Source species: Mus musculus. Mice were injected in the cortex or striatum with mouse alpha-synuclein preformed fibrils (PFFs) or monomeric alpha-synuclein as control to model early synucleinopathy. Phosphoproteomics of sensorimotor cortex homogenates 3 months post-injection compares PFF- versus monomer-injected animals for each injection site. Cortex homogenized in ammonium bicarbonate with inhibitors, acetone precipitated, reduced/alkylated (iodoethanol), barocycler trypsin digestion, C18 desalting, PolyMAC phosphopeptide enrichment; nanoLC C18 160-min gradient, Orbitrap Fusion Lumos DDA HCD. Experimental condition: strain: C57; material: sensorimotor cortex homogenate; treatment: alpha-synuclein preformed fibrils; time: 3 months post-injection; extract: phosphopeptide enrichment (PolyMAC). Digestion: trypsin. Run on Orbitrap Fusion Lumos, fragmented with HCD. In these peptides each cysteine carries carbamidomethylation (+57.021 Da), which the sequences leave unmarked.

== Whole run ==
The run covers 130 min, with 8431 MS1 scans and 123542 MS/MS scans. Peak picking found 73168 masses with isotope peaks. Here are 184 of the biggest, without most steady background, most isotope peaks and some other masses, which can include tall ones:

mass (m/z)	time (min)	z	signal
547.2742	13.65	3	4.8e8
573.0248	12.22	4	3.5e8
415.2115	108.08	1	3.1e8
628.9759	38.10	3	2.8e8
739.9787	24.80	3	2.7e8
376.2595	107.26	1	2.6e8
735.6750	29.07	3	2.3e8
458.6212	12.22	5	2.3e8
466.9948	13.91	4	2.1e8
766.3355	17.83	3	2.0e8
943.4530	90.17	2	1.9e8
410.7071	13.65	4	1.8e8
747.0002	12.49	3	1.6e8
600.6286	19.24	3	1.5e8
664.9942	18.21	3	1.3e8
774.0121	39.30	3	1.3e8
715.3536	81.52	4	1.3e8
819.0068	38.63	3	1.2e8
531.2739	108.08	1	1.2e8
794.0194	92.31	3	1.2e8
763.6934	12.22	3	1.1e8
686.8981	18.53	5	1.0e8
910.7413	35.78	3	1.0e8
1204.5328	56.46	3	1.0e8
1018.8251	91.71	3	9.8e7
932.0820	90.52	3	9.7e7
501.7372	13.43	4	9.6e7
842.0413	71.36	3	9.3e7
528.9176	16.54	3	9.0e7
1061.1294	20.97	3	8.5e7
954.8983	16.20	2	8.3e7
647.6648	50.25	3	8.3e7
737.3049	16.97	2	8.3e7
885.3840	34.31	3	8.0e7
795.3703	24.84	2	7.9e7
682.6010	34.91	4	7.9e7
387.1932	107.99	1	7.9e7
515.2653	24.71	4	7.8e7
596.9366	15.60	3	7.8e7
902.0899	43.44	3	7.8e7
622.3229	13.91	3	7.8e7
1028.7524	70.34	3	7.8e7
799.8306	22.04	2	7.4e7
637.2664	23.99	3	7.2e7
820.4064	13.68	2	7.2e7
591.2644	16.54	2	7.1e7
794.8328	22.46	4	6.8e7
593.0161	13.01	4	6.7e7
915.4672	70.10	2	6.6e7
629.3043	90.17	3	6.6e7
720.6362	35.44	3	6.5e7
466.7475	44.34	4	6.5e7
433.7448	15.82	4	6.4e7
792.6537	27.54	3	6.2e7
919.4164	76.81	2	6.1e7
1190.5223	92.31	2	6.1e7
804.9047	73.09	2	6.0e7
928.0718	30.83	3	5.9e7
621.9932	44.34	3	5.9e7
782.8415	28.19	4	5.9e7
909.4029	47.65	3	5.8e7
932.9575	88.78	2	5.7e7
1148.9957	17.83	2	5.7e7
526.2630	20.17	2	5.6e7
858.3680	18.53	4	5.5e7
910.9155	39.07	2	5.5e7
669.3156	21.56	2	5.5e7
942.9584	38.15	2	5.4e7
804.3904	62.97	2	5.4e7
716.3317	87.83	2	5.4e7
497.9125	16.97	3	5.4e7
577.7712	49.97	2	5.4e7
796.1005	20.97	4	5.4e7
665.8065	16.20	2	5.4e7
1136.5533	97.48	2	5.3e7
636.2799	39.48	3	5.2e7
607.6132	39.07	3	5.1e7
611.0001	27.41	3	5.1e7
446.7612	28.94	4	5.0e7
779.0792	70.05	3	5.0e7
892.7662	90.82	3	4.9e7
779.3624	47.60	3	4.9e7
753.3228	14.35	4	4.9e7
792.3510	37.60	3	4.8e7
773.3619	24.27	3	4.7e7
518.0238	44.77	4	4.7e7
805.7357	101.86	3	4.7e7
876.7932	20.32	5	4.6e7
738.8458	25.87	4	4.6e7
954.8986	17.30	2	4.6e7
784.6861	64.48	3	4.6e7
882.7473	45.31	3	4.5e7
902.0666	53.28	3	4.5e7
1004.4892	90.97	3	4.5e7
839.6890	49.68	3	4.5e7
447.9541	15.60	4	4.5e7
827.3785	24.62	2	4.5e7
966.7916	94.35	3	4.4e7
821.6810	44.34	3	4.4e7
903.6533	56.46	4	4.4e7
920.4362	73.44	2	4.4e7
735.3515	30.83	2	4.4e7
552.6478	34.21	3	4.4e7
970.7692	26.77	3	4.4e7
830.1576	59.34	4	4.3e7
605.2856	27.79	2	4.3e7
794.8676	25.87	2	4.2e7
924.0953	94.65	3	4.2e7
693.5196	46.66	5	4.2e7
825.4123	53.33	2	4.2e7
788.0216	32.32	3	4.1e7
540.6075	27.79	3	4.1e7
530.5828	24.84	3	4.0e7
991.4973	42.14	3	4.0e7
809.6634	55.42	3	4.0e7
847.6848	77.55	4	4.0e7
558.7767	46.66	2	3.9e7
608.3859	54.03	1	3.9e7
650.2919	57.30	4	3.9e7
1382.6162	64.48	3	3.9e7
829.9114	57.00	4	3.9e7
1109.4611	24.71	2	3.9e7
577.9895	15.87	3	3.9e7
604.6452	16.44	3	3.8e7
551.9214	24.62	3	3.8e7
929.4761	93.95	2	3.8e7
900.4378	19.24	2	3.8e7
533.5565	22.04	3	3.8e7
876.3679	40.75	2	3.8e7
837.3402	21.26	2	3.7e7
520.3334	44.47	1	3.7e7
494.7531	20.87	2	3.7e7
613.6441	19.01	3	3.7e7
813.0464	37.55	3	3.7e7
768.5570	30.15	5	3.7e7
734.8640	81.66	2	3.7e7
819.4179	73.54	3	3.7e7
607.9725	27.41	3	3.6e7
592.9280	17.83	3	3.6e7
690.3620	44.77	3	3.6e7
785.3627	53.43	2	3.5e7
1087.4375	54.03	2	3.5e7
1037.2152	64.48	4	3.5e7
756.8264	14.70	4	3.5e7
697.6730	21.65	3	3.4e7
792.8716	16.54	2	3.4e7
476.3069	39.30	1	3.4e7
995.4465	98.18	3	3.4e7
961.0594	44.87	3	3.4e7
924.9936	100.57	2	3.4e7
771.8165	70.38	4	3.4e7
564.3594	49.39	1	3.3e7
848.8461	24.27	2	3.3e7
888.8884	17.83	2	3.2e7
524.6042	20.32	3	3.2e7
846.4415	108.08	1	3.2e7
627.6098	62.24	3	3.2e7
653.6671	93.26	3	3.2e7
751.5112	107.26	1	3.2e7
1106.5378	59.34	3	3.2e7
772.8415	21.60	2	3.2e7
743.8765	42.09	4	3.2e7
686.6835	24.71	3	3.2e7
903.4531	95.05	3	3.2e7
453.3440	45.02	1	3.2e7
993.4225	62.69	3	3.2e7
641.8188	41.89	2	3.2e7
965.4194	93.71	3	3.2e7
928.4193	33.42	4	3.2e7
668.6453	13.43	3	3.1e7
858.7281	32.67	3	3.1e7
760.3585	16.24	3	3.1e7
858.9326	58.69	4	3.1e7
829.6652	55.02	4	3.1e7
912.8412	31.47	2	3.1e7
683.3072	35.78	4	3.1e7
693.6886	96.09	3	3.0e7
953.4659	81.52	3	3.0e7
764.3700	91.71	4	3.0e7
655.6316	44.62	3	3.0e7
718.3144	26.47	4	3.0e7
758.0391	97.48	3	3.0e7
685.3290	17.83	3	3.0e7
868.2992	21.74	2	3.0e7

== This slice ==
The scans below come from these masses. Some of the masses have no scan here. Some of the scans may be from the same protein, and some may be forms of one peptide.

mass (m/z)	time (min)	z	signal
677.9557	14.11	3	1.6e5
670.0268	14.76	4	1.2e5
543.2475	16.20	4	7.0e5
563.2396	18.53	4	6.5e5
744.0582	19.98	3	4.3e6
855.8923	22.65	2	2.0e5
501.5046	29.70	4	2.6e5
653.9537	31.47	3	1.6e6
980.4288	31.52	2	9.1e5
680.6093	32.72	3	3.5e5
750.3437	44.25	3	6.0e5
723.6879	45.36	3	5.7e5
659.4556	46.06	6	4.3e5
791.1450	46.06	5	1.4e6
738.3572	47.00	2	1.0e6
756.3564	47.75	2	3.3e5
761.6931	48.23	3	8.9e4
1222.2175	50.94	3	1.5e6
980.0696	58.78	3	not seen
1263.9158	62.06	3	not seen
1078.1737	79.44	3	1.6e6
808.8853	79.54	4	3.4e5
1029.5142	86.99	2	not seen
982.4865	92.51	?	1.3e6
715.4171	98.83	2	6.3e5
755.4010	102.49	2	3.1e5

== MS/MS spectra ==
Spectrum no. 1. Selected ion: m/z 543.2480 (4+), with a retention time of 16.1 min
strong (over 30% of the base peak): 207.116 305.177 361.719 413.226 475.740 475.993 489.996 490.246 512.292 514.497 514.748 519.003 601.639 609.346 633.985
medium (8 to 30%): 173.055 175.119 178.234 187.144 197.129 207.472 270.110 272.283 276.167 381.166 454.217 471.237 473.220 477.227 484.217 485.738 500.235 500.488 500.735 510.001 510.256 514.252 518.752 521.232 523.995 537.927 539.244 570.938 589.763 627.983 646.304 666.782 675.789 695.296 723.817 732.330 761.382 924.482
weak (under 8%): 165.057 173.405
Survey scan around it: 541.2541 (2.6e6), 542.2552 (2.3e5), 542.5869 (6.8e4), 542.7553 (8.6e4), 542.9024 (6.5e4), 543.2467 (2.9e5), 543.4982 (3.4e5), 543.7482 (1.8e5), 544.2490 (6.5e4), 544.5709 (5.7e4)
Interpretation: DGPGDDRHS(+79.97)TKSDLPVHTR
Est. probability: 60%
Not ruled out: DGPGDDRHST(+79.97)KSDLPVHTR, probability 35%; DGPGDDRHSTKS(+79.97)DLPVHTR, probability 5%
Peak labels for the first candidate: 173.055: b2 | 175.119: y1 | 207.116: y3^2 | 270.110: b3 | 276.167: y2 | 305.177: y5^2 | 361.719: y6^2 | 413.226: y3 | 500.235: y17^4 | 500.488: y17^4 13C | 500.735: y17^4 13C2 | 512.292: y4 | 518.752: prec-H3PO4^4 | 609.346: y5 | 675.789: b13-H3PO4^2 | 732.330: b14-H3PO4^2 | 924.482: y8

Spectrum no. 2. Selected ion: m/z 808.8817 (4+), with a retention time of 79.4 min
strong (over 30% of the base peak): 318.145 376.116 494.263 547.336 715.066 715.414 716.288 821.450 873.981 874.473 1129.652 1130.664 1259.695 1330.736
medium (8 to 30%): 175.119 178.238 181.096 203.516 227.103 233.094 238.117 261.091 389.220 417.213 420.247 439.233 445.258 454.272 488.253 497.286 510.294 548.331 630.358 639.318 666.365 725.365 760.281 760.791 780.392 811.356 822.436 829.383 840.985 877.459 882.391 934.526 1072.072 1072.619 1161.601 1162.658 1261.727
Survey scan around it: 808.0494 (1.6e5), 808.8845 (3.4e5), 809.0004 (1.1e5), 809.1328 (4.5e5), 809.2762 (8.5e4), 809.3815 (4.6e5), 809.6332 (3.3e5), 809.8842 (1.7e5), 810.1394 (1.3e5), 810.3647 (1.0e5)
Interpretation: MEDPGSVLSTACGT(+79.97)PGYVAPEVLAQKPYSK
Est. probability: 50%
Not ruled out: MEDPGSVLS(+79.97)TACGTPGYVAPEVLAQKPYSK, probability 15%; MEDPGSVLST(+79.97)ACGTPGYVAPEVLAQKPYSK, probability 15%
Peak labels for the first candidate: 233.094: a2 | 261.091: b2 | 318.145: int. PGY | 376.116: b3 | 389.220: int. KPY | 417.213: int. PGYV | 488.253: int. PGYVA | 494.263: y4 | 510.294: int. PEVLA | 630.358: y11^2 | 715.414: y13^2 | 716.288: b7 | 811.356: b8-H2O | 821.450: y7 | 829.383: b8 | 873.981: y16^2 | 934.526: y8 | 1162.658: y10 | 1259.695: y11 | 1330.736: y12

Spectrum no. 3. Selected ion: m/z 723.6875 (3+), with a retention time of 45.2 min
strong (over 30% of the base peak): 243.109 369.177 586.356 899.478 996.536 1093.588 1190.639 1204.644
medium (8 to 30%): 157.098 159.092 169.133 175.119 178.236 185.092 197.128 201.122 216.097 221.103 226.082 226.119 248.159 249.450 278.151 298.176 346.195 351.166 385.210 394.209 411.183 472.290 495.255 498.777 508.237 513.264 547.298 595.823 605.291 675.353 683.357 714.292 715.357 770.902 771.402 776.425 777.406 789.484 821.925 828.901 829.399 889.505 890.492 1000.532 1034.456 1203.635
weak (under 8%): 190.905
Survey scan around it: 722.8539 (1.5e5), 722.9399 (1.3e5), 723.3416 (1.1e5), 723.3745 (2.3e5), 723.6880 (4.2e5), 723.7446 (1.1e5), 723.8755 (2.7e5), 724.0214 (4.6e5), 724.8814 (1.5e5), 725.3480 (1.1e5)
Interpretation: GASPVTPS(+79.97)TTPPPPTDPQLTK
Est. probability: 35%
Not ruled out: GASPVTPSTT(+79.97)PPPPTDPQLTK, probability 35%; GASPVTPST(+79.97)TPPPPTDPQLTK, probability 15%; GASPVT(+79.97)PSTTPPPPTDPQLTK, probability 5%
Peak labels for the first candidate: 216.097: b3 | 248.159: y2 | 298.176: int. PVT | 385.210: int. SPVT | 394.209: b5-H2O | 495.255: b6-H2O | 498.777: y9^2 | 508.237: int. PPPTD | 513.264: b6 | 547.298: y10^2 | 586.356: y5 | 595.823: y11^2 | 605.291: int. PPPPTD | 828.901: y15^2 | 829.399: y15^2 13C | 899.478: y8 | 996.536: y9 | 1093.588: y10 | 1190.639: y11

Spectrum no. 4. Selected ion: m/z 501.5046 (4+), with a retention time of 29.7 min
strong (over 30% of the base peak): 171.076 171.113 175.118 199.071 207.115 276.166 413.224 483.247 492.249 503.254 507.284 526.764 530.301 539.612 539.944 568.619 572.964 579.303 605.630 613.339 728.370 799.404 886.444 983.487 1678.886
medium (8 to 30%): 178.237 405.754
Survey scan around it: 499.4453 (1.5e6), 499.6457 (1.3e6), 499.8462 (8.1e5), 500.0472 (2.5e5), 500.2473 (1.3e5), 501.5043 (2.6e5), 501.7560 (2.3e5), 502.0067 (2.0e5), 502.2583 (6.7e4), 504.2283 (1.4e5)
Interpretation: GLESPLKKS(+79.97)PSADSIHTR
Est. probability: 80%
Not ruled out: GLES(+79.97)PLKKSPSADSIHTR, probability 20%
Peak labels for the first candidate: 171.113: b2 | 175.118: y1 | 207.115: y3^2 | 276.166: y2 | 413.224: y3 | 483.247: y9-H2O^2 | 492.249: y9^2 | 526.764: y10-H3PO4^2 | 539.612: y14^3 | 539.944: y14^3 13C | 568.619: y15^3 | 613.339: y5 | 728.370: y6 | 799.404: y7 | 886.444: y8 | 983.487: y9

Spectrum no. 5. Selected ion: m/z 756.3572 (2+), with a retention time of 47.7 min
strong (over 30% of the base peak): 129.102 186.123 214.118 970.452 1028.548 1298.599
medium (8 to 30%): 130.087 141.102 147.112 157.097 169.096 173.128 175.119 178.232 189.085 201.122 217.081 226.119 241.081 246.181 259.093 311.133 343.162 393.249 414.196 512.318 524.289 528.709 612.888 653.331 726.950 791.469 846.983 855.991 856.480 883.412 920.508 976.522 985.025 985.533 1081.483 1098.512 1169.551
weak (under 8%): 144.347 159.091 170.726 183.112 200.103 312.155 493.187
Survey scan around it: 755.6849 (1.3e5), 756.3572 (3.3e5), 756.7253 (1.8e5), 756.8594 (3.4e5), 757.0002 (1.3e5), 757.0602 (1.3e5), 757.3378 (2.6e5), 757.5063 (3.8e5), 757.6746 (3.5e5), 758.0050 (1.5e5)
Interpretation: NVEAQSTEEMFVK
Est. probability: 99%
Peak labels: 129.102: y1-H2O | 130.087: y1-NH3 | 147.112: y1 | 186.123: a2 | 189.085: int. ST | 200.103: int. AQ | 214.118: b2 | 241.081: int. EE-H2O | 246.181: y2 | 259.093: int. EE | 343.162: b3 | 393.249: y3 | 414.196: b4 | 524.289: y4 | 653.331: y5 | 883.412: y7 | 970.452: y8 | 1081.483: y9-NH3 | 1098.512: y9 | 1169.551: y10 | 1298.599: y11

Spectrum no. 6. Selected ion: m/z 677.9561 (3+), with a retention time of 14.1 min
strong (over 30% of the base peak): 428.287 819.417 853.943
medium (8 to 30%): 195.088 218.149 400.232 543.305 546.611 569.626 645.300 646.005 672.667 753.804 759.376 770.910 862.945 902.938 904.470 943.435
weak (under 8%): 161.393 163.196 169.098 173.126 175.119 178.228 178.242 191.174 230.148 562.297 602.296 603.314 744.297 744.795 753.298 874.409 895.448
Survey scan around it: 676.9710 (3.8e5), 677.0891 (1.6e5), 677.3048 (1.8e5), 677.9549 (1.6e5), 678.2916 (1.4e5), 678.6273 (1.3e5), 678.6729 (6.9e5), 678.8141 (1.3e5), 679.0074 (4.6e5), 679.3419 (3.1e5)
Interpretation: GHKHEDGTQS(+79.97)DSEDPLAK isolated at M+1
Est. probability: 70%
Not ruled out: GHKHEDGT(+79.97)QSDSEDPLAK isolated at M+1, probability 15%
Peak labels for the first candidate: 195.088: b2 | 218.149: y2 | 428.287: y4 | 543.305: y5 | 744.297: b7-NH3 | 753.298: b14-H3PO4^2 | 753.804: b14-H3PO4^2 13C | 759.376: y7 | 874.409: y8 | 943.435: y9-H3PO4

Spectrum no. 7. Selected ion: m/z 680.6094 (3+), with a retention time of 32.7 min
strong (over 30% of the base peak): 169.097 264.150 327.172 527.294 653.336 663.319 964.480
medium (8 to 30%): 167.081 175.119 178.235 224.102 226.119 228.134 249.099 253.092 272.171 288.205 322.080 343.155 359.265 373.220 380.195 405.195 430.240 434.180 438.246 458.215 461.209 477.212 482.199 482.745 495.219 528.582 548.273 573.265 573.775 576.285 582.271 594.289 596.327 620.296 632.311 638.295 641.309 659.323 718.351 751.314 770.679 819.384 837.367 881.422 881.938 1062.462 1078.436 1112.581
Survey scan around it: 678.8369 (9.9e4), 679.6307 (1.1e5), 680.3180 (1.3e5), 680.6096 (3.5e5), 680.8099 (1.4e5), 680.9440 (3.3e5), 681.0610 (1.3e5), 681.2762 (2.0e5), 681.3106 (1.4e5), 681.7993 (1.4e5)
Interpretation: EIHDVAGDGDS(+79.97)LGS(+79.97)PGPTR
Est. probability: 99%
Peak labels: 175.119: y1 | 228.134: int. VAG | 253.092: int. HD | 264.150: y5^2 | 322.080: int. GS(+79.97)P | 327.172: y7-H3PO4^2 | 373.220: y3 | 380.195: b3 | 430.240: y4 | 477.212: b4-H2O | 495.219: b4 | 527.294: y5 | 594.289: b5 | 653.336: y7-H3PO4 | 751.314: y7 | 837.367: b8 | 1078.436: b11-H3PO4

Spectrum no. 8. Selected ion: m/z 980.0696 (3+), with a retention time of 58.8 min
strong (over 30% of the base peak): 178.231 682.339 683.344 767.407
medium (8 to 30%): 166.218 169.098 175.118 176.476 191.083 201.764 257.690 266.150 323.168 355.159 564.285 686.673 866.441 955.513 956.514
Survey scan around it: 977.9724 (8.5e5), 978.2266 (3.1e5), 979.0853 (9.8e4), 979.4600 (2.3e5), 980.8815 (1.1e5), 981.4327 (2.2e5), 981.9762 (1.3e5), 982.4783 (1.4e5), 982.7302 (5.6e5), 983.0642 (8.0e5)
Interpretation: no peptide assigned

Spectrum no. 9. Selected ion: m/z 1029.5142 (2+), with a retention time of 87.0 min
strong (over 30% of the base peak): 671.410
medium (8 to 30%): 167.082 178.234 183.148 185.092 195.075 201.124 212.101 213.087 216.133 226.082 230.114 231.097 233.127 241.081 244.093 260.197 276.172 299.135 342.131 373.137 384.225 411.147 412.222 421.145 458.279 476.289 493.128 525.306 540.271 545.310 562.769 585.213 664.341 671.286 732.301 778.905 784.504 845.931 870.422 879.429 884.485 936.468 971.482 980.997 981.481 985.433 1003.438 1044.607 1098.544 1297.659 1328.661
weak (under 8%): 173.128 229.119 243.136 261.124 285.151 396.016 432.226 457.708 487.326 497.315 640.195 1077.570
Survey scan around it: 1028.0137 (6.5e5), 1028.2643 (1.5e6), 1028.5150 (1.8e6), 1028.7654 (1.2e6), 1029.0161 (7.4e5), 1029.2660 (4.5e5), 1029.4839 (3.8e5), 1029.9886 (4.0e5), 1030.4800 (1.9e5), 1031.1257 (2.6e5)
Interpretation: no reliable match

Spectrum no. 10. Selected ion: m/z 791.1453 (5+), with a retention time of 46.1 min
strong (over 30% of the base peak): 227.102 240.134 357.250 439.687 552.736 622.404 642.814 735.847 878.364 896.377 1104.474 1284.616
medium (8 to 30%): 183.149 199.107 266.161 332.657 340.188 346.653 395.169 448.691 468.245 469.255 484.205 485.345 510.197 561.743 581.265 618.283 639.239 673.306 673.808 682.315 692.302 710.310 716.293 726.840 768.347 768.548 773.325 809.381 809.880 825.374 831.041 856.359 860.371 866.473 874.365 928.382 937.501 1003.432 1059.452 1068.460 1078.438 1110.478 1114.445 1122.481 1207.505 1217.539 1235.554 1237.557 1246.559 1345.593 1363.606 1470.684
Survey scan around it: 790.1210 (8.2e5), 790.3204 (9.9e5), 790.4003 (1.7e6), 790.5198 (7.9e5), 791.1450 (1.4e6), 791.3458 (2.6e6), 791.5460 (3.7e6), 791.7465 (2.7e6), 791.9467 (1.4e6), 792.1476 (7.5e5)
Interpretation: EKEDAHADPEIQPMKEDDGTFGEYS(+79.97)DAEDHKPLK
Est. probability: 90%
Peak labels: 199.107: int. PE-CO | 227.102: int. PE | 240.134: b2-H2O | 266.161: int. HK | 340.188: int. PEI | 346.653: b6-H2O^2 | 357.250: y3 | 395.169: int. DAHA | 439.687: b8-H2O^2 | 448.691: b8^2 | 468.245: int. PEIQ | 469.255: y8^2 | 484.205: b4-H2O | 485.345: y4 | 552.736: b10-H2O^2 | 561.743: b10^2 | 618.283: b11^2 | 622.404: y5 | 642.814: y11-H3PO4^2 | 673.306: b12-H2O^2 | 673.808: b12-H2O^2 13C | 682.315: b12^2 | 692.302: b6-H2O | 710.310: b6 | 716.293: int. PMKEDD | 735.847: y13-H3PO4^2 | 809.381: y14-H3PO4^2 | 809.880: y14-H3PO4^2 13C | 866.473: y7 | 878.364: b8-H2O | 896.377: b8 | 937.501: y8 | 1003.432: y18-H3PO4^2 | 1059.452: b19-H2O^2 | 1068.460: b19^2 | 1104.474: b10-H2O | 1110.478: b20-NH3^2 | 1122.481: b10 | 1217.539: b11-H2O | 1235.554: b11 | 1284.616: y11-H3PO4 | 1345.593: b12-H2O | 1363.606: b12 | 1470.684: y13-H3PO4

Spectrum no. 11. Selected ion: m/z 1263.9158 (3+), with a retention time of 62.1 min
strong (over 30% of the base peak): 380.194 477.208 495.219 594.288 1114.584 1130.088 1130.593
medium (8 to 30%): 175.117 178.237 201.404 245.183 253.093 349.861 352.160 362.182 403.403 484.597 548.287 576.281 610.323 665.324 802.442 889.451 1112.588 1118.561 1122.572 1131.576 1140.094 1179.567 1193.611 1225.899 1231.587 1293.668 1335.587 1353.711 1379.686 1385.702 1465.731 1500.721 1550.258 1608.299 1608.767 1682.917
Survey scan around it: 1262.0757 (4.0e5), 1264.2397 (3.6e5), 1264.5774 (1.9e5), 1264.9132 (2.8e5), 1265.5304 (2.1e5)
Interpretation: EIHDVAGDGDSLGS(+79.97)PGPTRS(+79.97)PSLGNVPNTPASTISAR
Est. probability: 30%
Not ruled out: EIHDVAGDGDSLGS(+79.97)PGPTRSPS(+79.97)LGNVPNTPASTISAR, probability 10%; EIHDVAGDGDS(+79.97)LGSPGPTRS(+79.97)PSLGNVPNTPASTISAR, probability 10%
Peak labels for the first candidate: 175.117: y1 | 253.093: int. HD | 352.160: int. HDV | 362.182: b3-H2O | 380.194: b3 | 477.208: b4-H2O | 495.219: b4 | 576.281: b5-H2O | 594.288: b5 | 665.324: b6 | 802.442: y8 | 1114.584: y11 | 1130.088: y23-H3PO4^2 | 1130.593: y23-H3PO4^2 13C | 1335.587: b14-H3PO4

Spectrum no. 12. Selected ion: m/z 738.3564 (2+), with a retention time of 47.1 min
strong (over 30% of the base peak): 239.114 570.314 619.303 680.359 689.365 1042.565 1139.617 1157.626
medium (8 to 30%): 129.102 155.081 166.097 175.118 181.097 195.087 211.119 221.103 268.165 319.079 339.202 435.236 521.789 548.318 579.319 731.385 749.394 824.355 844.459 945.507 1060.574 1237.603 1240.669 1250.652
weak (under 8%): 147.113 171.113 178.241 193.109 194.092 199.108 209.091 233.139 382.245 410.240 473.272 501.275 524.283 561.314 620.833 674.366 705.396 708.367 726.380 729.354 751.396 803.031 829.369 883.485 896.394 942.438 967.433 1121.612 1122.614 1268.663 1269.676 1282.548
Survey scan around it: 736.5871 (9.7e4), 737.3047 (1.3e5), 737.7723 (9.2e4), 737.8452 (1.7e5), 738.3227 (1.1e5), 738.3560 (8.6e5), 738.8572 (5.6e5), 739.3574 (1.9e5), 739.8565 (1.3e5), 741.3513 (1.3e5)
Interpretation: HTPPTIGGS(+79.97)LPYR
Est. probability: 98%
Peak labels: 171.113: int. IG | 175.118: y1 | 181.097: int. TP-H2O | 199.108: int. TP | 211.119: a2 | 221.103: b2-H2O | 239.114: b2 | 435.236: y3 | 521.789: y10-H3PO4^2 | 548.318: y4 | 570.314: y11-H3PO4^2 | 619.303: y11^2 | 620.833: y12-H3PO4^2 | 674.366: y6-H3PO4 | 689.365: prec-H3PO4^2 | 729.354: prec-H2O^2 | 731.385: y7-H3PO4 | 829.369: y7 | 844.459: y8-H3PO4 | 942.438: y8 | 945.507: y9-H3PO4 | 1042.565: y10-H3PO4 | 1139.617: y11-H3PO4 | 1237.603: y11 | 1240.669: y12-H3PO4

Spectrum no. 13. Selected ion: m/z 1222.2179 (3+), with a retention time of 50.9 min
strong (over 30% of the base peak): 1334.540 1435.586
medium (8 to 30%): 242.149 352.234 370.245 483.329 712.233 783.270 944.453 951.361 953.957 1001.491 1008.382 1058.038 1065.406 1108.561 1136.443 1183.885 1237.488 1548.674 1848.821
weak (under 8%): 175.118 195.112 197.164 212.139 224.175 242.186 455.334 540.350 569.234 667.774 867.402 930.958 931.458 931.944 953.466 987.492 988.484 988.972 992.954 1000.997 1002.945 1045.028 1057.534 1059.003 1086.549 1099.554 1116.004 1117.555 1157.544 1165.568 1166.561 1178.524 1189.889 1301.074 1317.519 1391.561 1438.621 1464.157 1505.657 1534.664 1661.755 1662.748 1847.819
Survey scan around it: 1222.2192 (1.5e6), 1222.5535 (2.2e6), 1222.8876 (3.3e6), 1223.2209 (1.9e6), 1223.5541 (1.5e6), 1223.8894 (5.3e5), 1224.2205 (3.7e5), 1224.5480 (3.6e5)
Interpretation: KLQLGTS(+79.97)QEGQGQTGSHGELLTPTAGGPAAGCCCR
Est. probability: 40%
Not ruled out: KLQLGT(+79.97)SQEGQGQTGSHGELLTPTAGGPAAGCCCR, probability 20%; KLQLGTSQEGQGQT(+79.97)GSHGELLTPTAGGPAAGCCCR, probability 20%; KLQLGTSQEGQGQTGS(+79.97)HGELLTPTAGGPAAGCCCR, probability 15%
Peak labels for the first candidate: 175.118: y1 | 224.175: b2-H2O | 242.149: int. LQ | 242.186: b2 | 352.234: b3-H2O | 370.245: b3 | 455.334: a4 | 483.329: b4 | 540.350: b5 | 667.774: y13^2 | 712.233: y5 | 783.270: y6 | 951.361: y8 | 1008.382: y9 | 1065.406: y10 | 1136.443: y11 | 1157.544: b22-NH3^2 | 1237.488: y12 | 1317.519: y13-NH3 | 1334.540: y13 | 1435.586: y14 | 1548.674: y15 | 1661.755: y16 | 1662.748: b16-H2O | 1847.819: y18 | 1848.821: y18 13C

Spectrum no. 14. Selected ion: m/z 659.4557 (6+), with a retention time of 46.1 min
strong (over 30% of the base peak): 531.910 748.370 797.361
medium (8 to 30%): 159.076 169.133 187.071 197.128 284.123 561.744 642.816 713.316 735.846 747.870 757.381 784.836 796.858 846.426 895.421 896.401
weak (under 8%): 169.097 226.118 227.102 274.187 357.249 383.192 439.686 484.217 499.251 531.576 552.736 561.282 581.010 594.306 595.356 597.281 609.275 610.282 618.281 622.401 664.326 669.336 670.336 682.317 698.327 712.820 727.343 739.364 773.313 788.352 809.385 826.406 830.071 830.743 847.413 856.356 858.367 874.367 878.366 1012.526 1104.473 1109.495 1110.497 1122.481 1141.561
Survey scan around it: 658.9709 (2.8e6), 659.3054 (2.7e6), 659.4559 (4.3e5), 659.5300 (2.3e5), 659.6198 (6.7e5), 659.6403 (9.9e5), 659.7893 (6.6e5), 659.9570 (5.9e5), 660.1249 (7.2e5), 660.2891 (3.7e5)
Same neutral mass as scan 10, at another charge and at about the same time. The peaks in common include that scan's b10, b10^2, b11^2, b12^2, y3 and y5.
Interpretation: EKEDAHADPEIQPMKEDDGTFGEYS(+79.97)DAEDHKPLK
Est. probability: 90%
Peak labels: 357.249: y3 | 439.686: b8-H2O^2 | 552.736: b10-H2O^2 | 561.282: y10-H3PO4^2 | 561.744: b10^2 | 609.275: b11-H2O^2 | 610.282: y10^2 | 618.281: b11^2 | 622.401: y5 | 642.816: y11-H3PO4^2 | 682.317: b12^2 | 735.846: y13-H3PO4^2 | 784.836: y13^2 | 809.385: y14-H3PO4^2 | 858.367: y14^2 | 878.366: b8-H2O | 1104.473: b10-H2O | 1122.481: b10

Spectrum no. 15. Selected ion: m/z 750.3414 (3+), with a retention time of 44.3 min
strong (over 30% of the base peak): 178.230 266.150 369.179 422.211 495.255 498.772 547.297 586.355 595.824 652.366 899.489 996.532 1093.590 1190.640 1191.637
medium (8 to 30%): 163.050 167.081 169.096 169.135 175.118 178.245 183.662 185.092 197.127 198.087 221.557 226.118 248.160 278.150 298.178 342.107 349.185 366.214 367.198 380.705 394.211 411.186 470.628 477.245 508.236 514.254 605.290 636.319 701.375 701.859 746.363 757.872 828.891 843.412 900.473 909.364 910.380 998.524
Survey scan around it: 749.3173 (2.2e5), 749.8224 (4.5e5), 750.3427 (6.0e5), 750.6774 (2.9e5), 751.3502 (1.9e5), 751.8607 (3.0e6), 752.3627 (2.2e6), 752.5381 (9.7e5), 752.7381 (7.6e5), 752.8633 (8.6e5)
Interpretation: GAS(+79.97)PVTPSTT(+79.97)PPPPTDPQLTK
Est. probability: 40%
Not ruled out: GAS(+79.97)PVTPS(+79.97)TTPPPPTDPQLTK, probability 25%; GAS(+79.97)PVTPST(+79.97)TPPPPTDPQLTK, probability 20%
Peak labels for the first candidate: 167.081: int. PS-H2O | 169.135: int. PV-CO | 185.092: int. PS | 197.127: int. PV | 198.087: b3-H3PO4 | 226.118: int. PQ | 248.160: y2 | 298.178: int. PVT | 394.211: b5-H3PO4 | 411.186: int. PPTD | 495.255: b6-H3PO4 | 498.772: y9^2 | 508.236: int. PPPTD | 547.297: y10^2 | 586.355: y5 | 595.824: y11^2 | 605.290: int. PPPPTD | 701.375: y6 | 828.891: y15^2 | 899.489: y8 | 996.532: y9 | 1093.590: y10 | 1190.640: y11 | 1191.637: y11 13C

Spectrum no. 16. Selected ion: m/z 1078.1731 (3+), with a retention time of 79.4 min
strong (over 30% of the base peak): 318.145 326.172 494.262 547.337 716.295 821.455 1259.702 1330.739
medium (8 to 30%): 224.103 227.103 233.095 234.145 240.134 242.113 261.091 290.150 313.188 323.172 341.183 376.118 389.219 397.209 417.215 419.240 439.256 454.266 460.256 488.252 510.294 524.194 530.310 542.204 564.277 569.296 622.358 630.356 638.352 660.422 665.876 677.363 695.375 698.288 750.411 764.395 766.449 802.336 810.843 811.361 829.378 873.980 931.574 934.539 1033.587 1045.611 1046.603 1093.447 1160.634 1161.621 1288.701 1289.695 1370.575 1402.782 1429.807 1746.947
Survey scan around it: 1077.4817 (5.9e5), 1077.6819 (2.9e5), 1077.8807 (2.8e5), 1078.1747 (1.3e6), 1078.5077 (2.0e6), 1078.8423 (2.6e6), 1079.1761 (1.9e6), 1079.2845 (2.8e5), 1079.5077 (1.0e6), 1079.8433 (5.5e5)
Interpretation: MEDPGSVLSTACGT(+79.97)PGYVAPEVLAQKPYSK
Est. probability: 65%
Not ruled out: MEDPGSVLST(+79.97)ACGTPGYVAPEVLAQKPYSK, probability 15%; MEDPGSVLS(+79.97)TACGTPGYVAPEVLAQKPYSK, probability 15%
Peak labels for the first candidate: 224.103: int. PGS-H2O | 227.103: int. PE | 233.095: a2 | 234.145: y2 | 242.113: int. PGS | 261.091: b2 | 313.188: int. LAQ | 318.145: int. PGY | 326.172: int. PEV | 341.183: int. PGSV | 376.118: b3 | 389.219: int. KPY | 397.209: y3 | 417.215: int. PGYV | 439.256: int. PEVL | 454.266: int. PGSVL | 488.252: int. PGYVA | 494.262: y4 | 510.294: int. PEVLA | 622.358: y5 | 630.356: y11^2 | 638.352: int. PEVLAQ | 665.876: y12^2 | 698.288: b7-H2O | 716.295: b7 | 750.411: y6 | 811.361: b8-H2O | 821.455: y7 | 829.378: b8 | 873.980: y16^2 | 934.539: y8 | 1259.702: y11 | 1330.739: y12 | 1429.807: y13 | 1746.947: y16

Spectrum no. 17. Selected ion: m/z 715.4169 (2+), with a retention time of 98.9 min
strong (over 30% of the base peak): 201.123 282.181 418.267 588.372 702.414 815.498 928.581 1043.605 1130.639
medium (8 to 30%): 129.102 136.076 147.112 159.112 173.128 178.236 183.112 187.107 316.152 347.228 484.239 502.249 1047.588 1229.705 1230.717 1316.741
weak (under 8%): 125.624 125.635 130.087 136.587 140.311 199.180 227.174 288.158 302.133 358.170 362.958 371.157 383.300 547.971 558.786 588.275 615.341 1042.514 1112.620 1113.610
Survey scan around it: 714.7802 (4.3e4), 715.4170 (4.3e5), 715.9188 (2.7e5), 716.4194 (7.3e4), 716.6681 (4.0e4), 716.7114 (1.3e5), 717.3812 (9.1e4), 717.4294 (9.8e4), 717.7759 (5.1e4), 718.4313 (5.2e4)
Interpretation: ISVSDLINGIASLK
Est. probability: 99%
Peak labels: 129.102: y1-H2O | 130.087: y1-NH3 | 147.112: y1 | 159.112: int. SV-CO | 173.128: a2 | 183.112: b2-H2O | 187.107: int. SV | 199.180: int. LI-CO | 201.123: b2 | 227.174: int. LI | 282.181: b3-H2O | 302.133: int. VSD | 316.152: int. SDL | 347.228: y3 | 418.267: y4 | 484.239: b5-H2O | 502.249: b5 | 588.372: y6 | 615.341: b6 | 702.414: y7 | 815.498: y8 | 928.581: y9 | 1043.605: y10 | 1112.620: y11-H2O | 1113.610: y11-NH3 | 1130.639: y11 | 1229.705: y12 | 1230.717: y12 13C | 1316.741: y13

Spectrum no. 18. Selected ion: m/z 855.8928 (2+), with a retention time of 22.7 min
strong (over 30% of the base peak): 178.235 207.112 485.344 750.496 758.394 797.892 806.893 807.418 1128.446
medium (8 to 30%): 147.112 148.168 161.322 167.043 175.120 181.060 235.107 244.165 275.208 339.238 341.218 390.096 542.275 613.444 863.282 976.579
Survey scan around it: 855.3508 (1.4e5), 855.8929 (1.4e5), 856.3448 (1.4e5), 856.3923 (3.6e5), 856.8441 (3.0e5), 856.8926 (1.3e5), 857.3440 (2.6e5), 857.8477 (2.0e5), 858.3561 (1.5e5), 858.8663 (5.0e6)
Interpretation: SFES(+79.97)DAEDHKPLKK
Est. probability: 85%
Not ruled out: S(+79.97)FESDAEDHKPLKK, probability 5%
Peak labels for the first candidate: 147.112: y1 | 207.112: a2 | 235.107: b2 | 275.208: y2 | 339.238: int. KPL | 485.344: y4 | 613.444: y5 | 750.496: y6 | 806.893: prec-H3PO4^2 | 1128.446: b10-H3PO4

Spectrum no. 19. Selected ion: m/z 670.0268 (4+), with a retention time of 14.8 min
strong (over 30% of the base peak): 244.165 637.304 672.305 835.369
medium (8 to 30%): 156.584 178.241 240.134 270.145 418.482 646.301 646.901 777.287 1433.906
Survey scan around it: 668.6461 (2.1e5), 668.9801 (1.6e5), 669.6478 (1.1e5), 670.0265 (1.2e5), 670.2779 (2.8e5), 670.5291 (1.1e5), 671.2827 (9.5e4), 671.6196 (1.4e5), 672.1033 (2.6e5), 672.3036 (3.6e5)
Interpretation: RQQGSDYTSTSEEEYGSHHSS(+79.97)PK
Est. probability: 25%
Not ruled out: RQQGSDYTSTSEEEYGSHHS(+79.97)SPK, probability 10%; RQQGSDYTSTSEEEYGS(+79.97)HHSSPK, probability 5%; RQQGSDYTSTS(+79.97)EEEYGSHHSSPK, probability 5%
Peak labels for the first candidate: 244.165: y2 | 672.305: b6 | 777.287: y13^2 | 835.369: b7

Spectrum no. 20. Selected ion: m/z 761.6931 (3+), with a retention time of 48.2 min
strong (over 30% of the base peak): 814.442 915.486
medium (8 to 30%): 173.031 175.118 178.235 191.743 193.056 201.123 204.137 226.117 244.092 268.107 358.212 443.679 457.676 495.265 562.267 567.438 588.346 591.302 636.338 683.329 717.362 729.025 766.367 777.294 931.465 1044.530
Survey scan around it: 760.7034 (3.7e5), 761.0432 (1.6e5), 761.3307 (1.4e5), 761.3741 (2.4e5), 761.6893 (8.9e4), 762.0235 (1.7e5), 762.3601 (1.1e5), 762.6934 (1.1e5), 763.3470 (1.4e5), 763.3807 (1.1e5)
Interpretation: GSGLAHLPS(+79.97)SNHETPEATLAGR isolated at M+1
Est. probability: 45%
Not ruled out: GSGLAHLPSS(+79.97)NHETPEATLAGR isolated at M+1, probability 35%
Peak labels for the first candidate: 175.118: y1 | 588.346: y6 | 591.302: y11^2 | 636.338: b7 | 683.329: y13-NH3^2 | 814.442: y8 | 915.486: y9 | 1044.530: y10

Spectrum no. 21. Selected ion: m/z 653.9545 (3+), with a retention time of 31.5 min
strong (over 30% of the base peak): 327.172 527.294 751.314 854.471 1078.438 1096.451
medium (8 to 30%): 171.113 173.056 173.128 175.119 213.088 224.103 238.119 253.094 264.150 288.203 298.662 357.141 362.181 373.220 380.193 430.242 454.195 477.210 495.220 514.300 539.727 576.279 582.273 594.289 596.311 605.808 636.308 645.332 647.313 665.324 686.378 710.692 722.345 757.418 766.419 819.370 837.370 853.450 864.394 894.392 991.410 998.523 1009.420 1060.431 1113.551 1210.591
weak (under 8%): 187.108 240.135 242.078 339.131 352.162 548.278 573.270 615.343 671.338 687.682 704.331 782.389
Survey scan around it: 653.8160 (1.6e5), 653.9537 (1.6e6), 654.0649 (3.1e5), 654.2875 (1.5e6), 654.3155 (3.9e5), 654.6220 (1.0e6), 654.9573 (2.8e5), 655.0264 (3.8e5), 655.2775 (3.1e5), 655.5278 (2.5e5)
Relative to scan 7, this peptide measures about 79.96 Da lighter. Shared peaks include scan 7's b5, b8, y1, y3, y4, y5, y5^2 and y7.
Interpretation: EIHDVAGDGDSLGS(+79.97)PGPTR
Est. probability: 99%
Peak labels: 171.113: int. VA | 173.056: int. GD | 175.119: y1 | 253.094: int. HD | 264.150: y5^2 | 298.662: y6-H3PO4^2 | 327.172: y7-H3PO4^2 | 352.162: int. HDV | 362.181: b3-H2O | 373.220: y3 | 380.193: b3 | 430.242: y4 | 477.210: b4-H2O | 495.220: b4 | 527.294: y5 | 539.727: b11-H2O^2 | 576.279: b5-H2O | 594.289: b5 | 596.311: y6-H3PO4 | 647.313: b6-H2O | 665.324: b6 | 704.331: b7-H2O | 722.345: b7 | 751.314: y7 | 766.419: y8-H3PO4 | 819.370: b8-H2O | 837.370: b8 | 853.450: y9-H3PO4 | 864.394: y8 | 894.392: b9 | 991.410: b10-H2O | 1009.420: b10 | 1078.438: b11-H2O | 1096.451: b11

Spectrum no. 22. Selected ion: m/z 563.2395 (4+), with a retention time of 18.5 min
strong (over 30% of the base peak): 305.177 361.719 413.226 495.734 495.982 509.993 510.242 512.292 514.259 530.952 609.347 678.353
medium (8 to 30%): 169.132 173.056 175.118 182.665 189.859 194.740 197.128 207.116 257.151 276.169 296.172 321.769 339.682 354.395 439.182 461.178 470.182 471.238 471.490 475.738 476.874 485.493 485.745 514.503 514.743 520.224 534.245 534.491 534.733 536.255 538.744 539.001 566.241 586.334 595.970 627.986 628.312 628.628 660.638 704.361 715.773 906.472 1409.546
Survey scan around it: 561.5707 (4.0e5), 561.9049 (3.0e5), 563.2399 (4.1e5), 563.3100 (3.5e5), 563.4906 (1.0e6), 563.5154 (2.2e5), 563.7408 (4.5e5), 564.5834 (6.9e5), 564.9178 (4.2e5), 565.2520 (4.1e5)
Interpretation: DGPGDDRHS(+79.97)TKS(+79.97)DLPVHTR
Est. probability: 50%
Not ruled out: DGPGDDRHST(+79.97)KS(+79.97)DLPVHTR, probability 25%; DGPGDDRHS(+79.97)T(+79.97)KSDLPVHTR, probability 15%
Peak labels for the first candidate: 173.056: b2 | 175.118: y1 | 207.116: y3^2 | 276.169: y2 | 296.172: y5-H2O^2 | 305.177: y5^2 | 361.719: y6^2 | 413.226: y3 | 512.292: y4 | 520.224: y17^4 | 538.744: prec-H3PO4^4 | 609.347: y5 | 715.773: b13-H3PO4^2 | 906.472: y8-H3PO4

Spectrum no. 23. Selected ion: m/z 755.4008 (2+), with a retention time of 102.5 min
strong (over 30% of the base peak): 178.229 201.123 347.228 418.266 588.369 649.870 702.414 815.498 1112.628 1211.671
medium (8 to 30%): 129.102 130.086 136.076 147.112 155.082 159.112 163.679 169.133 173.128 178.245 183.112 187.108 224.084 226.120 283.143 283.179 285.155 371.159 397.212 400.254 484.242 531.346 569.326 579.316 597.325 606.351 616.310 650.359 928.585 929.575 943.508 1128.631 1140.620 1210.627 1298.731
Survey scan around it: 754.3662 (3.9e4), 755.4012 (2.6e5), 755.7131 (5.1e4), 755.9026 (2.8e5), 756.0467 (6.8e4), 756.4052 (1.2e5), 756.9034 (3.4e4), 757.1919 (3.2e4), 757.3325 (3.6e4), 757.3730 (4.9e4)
Compared with scan 17, the neutral mass is about 79.97 Da heavier. The peaks in common include scan 17's b2, y1, y3, y4, y6, y7, y8 and y9.
Interpretation: ISVS(+79.97)DLINGIASLK
Est. probability: 99%
Peak labels: 129.102: y1-H2O | 130.086: y1-NH3 | 147.112: y1 | 159.112: int. SV-CO | 173.128: a2 | 183.112: b2-H2O | 187.108: int. SV | 201.123: b2 | 285.155: int. ING | 347.228: y3 | 400.254: y4-H2O | 418.266: y4 | 484.242: b5-H3PO4 | 531.346: y5 | 588.369: y6 | 597.325: b6-H3PO4 | 606.351: y12-H3PO4^2 | 649.870: y13-H3PO4^2 | 702.414: y7 | 815.498: y8 | 928.585: y9 | 1112.628: y11-H3PO4 | 1298.731: y13-H3PO4

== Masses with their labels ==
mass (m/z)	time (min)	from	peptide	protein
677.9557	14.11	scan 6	GHKHEDGTQS(+79.97)DSEDPLAK isolated at M+1 (site uncertain)	Cep170b
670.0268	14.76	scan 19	RQQGSDYTSTSEEEYGSHHSS(+79.97)PK (only a guess)	Cep170b, if the peptide is right
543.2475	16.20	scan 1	DGPGDDRHS(+79.97)TKSDLPVHTR (site uncertain)	Cep170b
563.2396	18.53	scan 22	DGPGDDRHS(+79.97)TKS(+79.97)DLPVHTR (site uncertain)	Cep170b
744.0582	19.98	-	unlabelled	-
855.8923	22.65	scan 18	SFES(+79.97)DAEDHKPLKK (site uncertain)	a variant or close relative of Nrcam
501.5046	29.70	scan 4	GLESPLKKS(+79.97)PSADSIHTR (site uncertain)	Inpp5f
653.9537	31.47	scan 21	EIHDVAGDGDSLGS(+79.97)PGPTR	Cep170b
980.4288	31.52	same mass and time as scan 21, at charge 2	EIHDVAGDGDSLGS(+79.97)PGPTR	Cep170b
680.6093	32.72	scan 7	EIHDVAGDGDS(+79.97)LGS(+79.97)PGPTR	Cep170b
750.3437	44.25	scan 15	GAS(+79.97)PVTPSTT(+79.97)PPPPTDPQLTK (site uncertain)	Cep170b
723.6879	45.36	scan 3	GASPVTPS(+79.97)TTPPPPTDPQLTK (site uncertain)	Cep170b
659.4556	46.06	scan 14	EKEDAHADPEIQPMKEDDGTFGEYS(+79.97)DAEDHKPLK	Nrcam
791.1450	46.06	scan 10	EKEDAHADPEIQPMKEDDGTFGEYS(+79.97)DAEDHKPLK	Nrcam
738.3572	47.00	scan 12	HTPPTIGGS(+79.97)LPYR	Abi2
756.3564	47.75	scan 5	NVEAQSTEEMFVK	Cd47
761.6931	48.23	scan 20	GSGLAHLPS(+79.97)SNHETPEATLAGR isolated at M+1 (site uncertain)	Cep170b
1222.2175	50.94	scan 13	KLQLGTS(+79.97)QEGQGQTGSHGELLTPTAGGPAAGCCCR (site uncertain)	Camk1
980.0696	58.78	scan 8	unlabelled	-
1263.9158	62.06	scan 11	EIHDVAGDGDSLGS(+79.97)PGPTRS(+79.97)PSLGNVPNTPASTISAR (only a guess)	Cep170b, if the peptide is right
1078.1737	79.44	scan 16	MEDPGSVLSTACGT(+79.97)PGYVAPEVLAQKPYSK (site uncertain)	Camk1
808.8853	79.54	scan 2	MEDPGSVLSTACGT(+79.97)PGYVAPEVLAQKPYSK (site uncertain)	Camk1
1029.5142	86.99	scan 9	unlabelled	-
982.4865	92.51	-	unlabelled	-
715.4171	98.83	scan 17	ISVSDLINGIASLK	Cd47
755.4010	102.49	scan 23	ISVS(+79.97)DLINGIASLK	Cd47

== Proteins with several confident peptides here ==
- Scans 1, 3, 6, 7, 15, 20, 21 and 22: 5 peptides of Centrosomal protein of 170 kDa protein B (Cep170b, Q80U49). These scans cover residues 329-347, 351-368, 532-552, 1041-1062 and 1328-1346 of its 1574 residues. Scans 11 and 19 may belong here too.
- Scans 2, 13 and 16: 2 peptides of Calcium/calmodulin-dependent protein kinase type 1 (Camk1, Q91YS8). These scans cover residues 168-197 and 318-352 of its 374 residues.
- Scans 5, 17 and 23: 2 peptides of Leukocyte surface antigen CD47 (Cd47, A0A2R8W6P0). These scans cover residues 45-57 and 86-99 of its 342 residues.
- Scans 10, 14 and 18: 2 peptides of Neuronal cell adhesion molecule (Nrcam, Q810U4) or of its close relatives.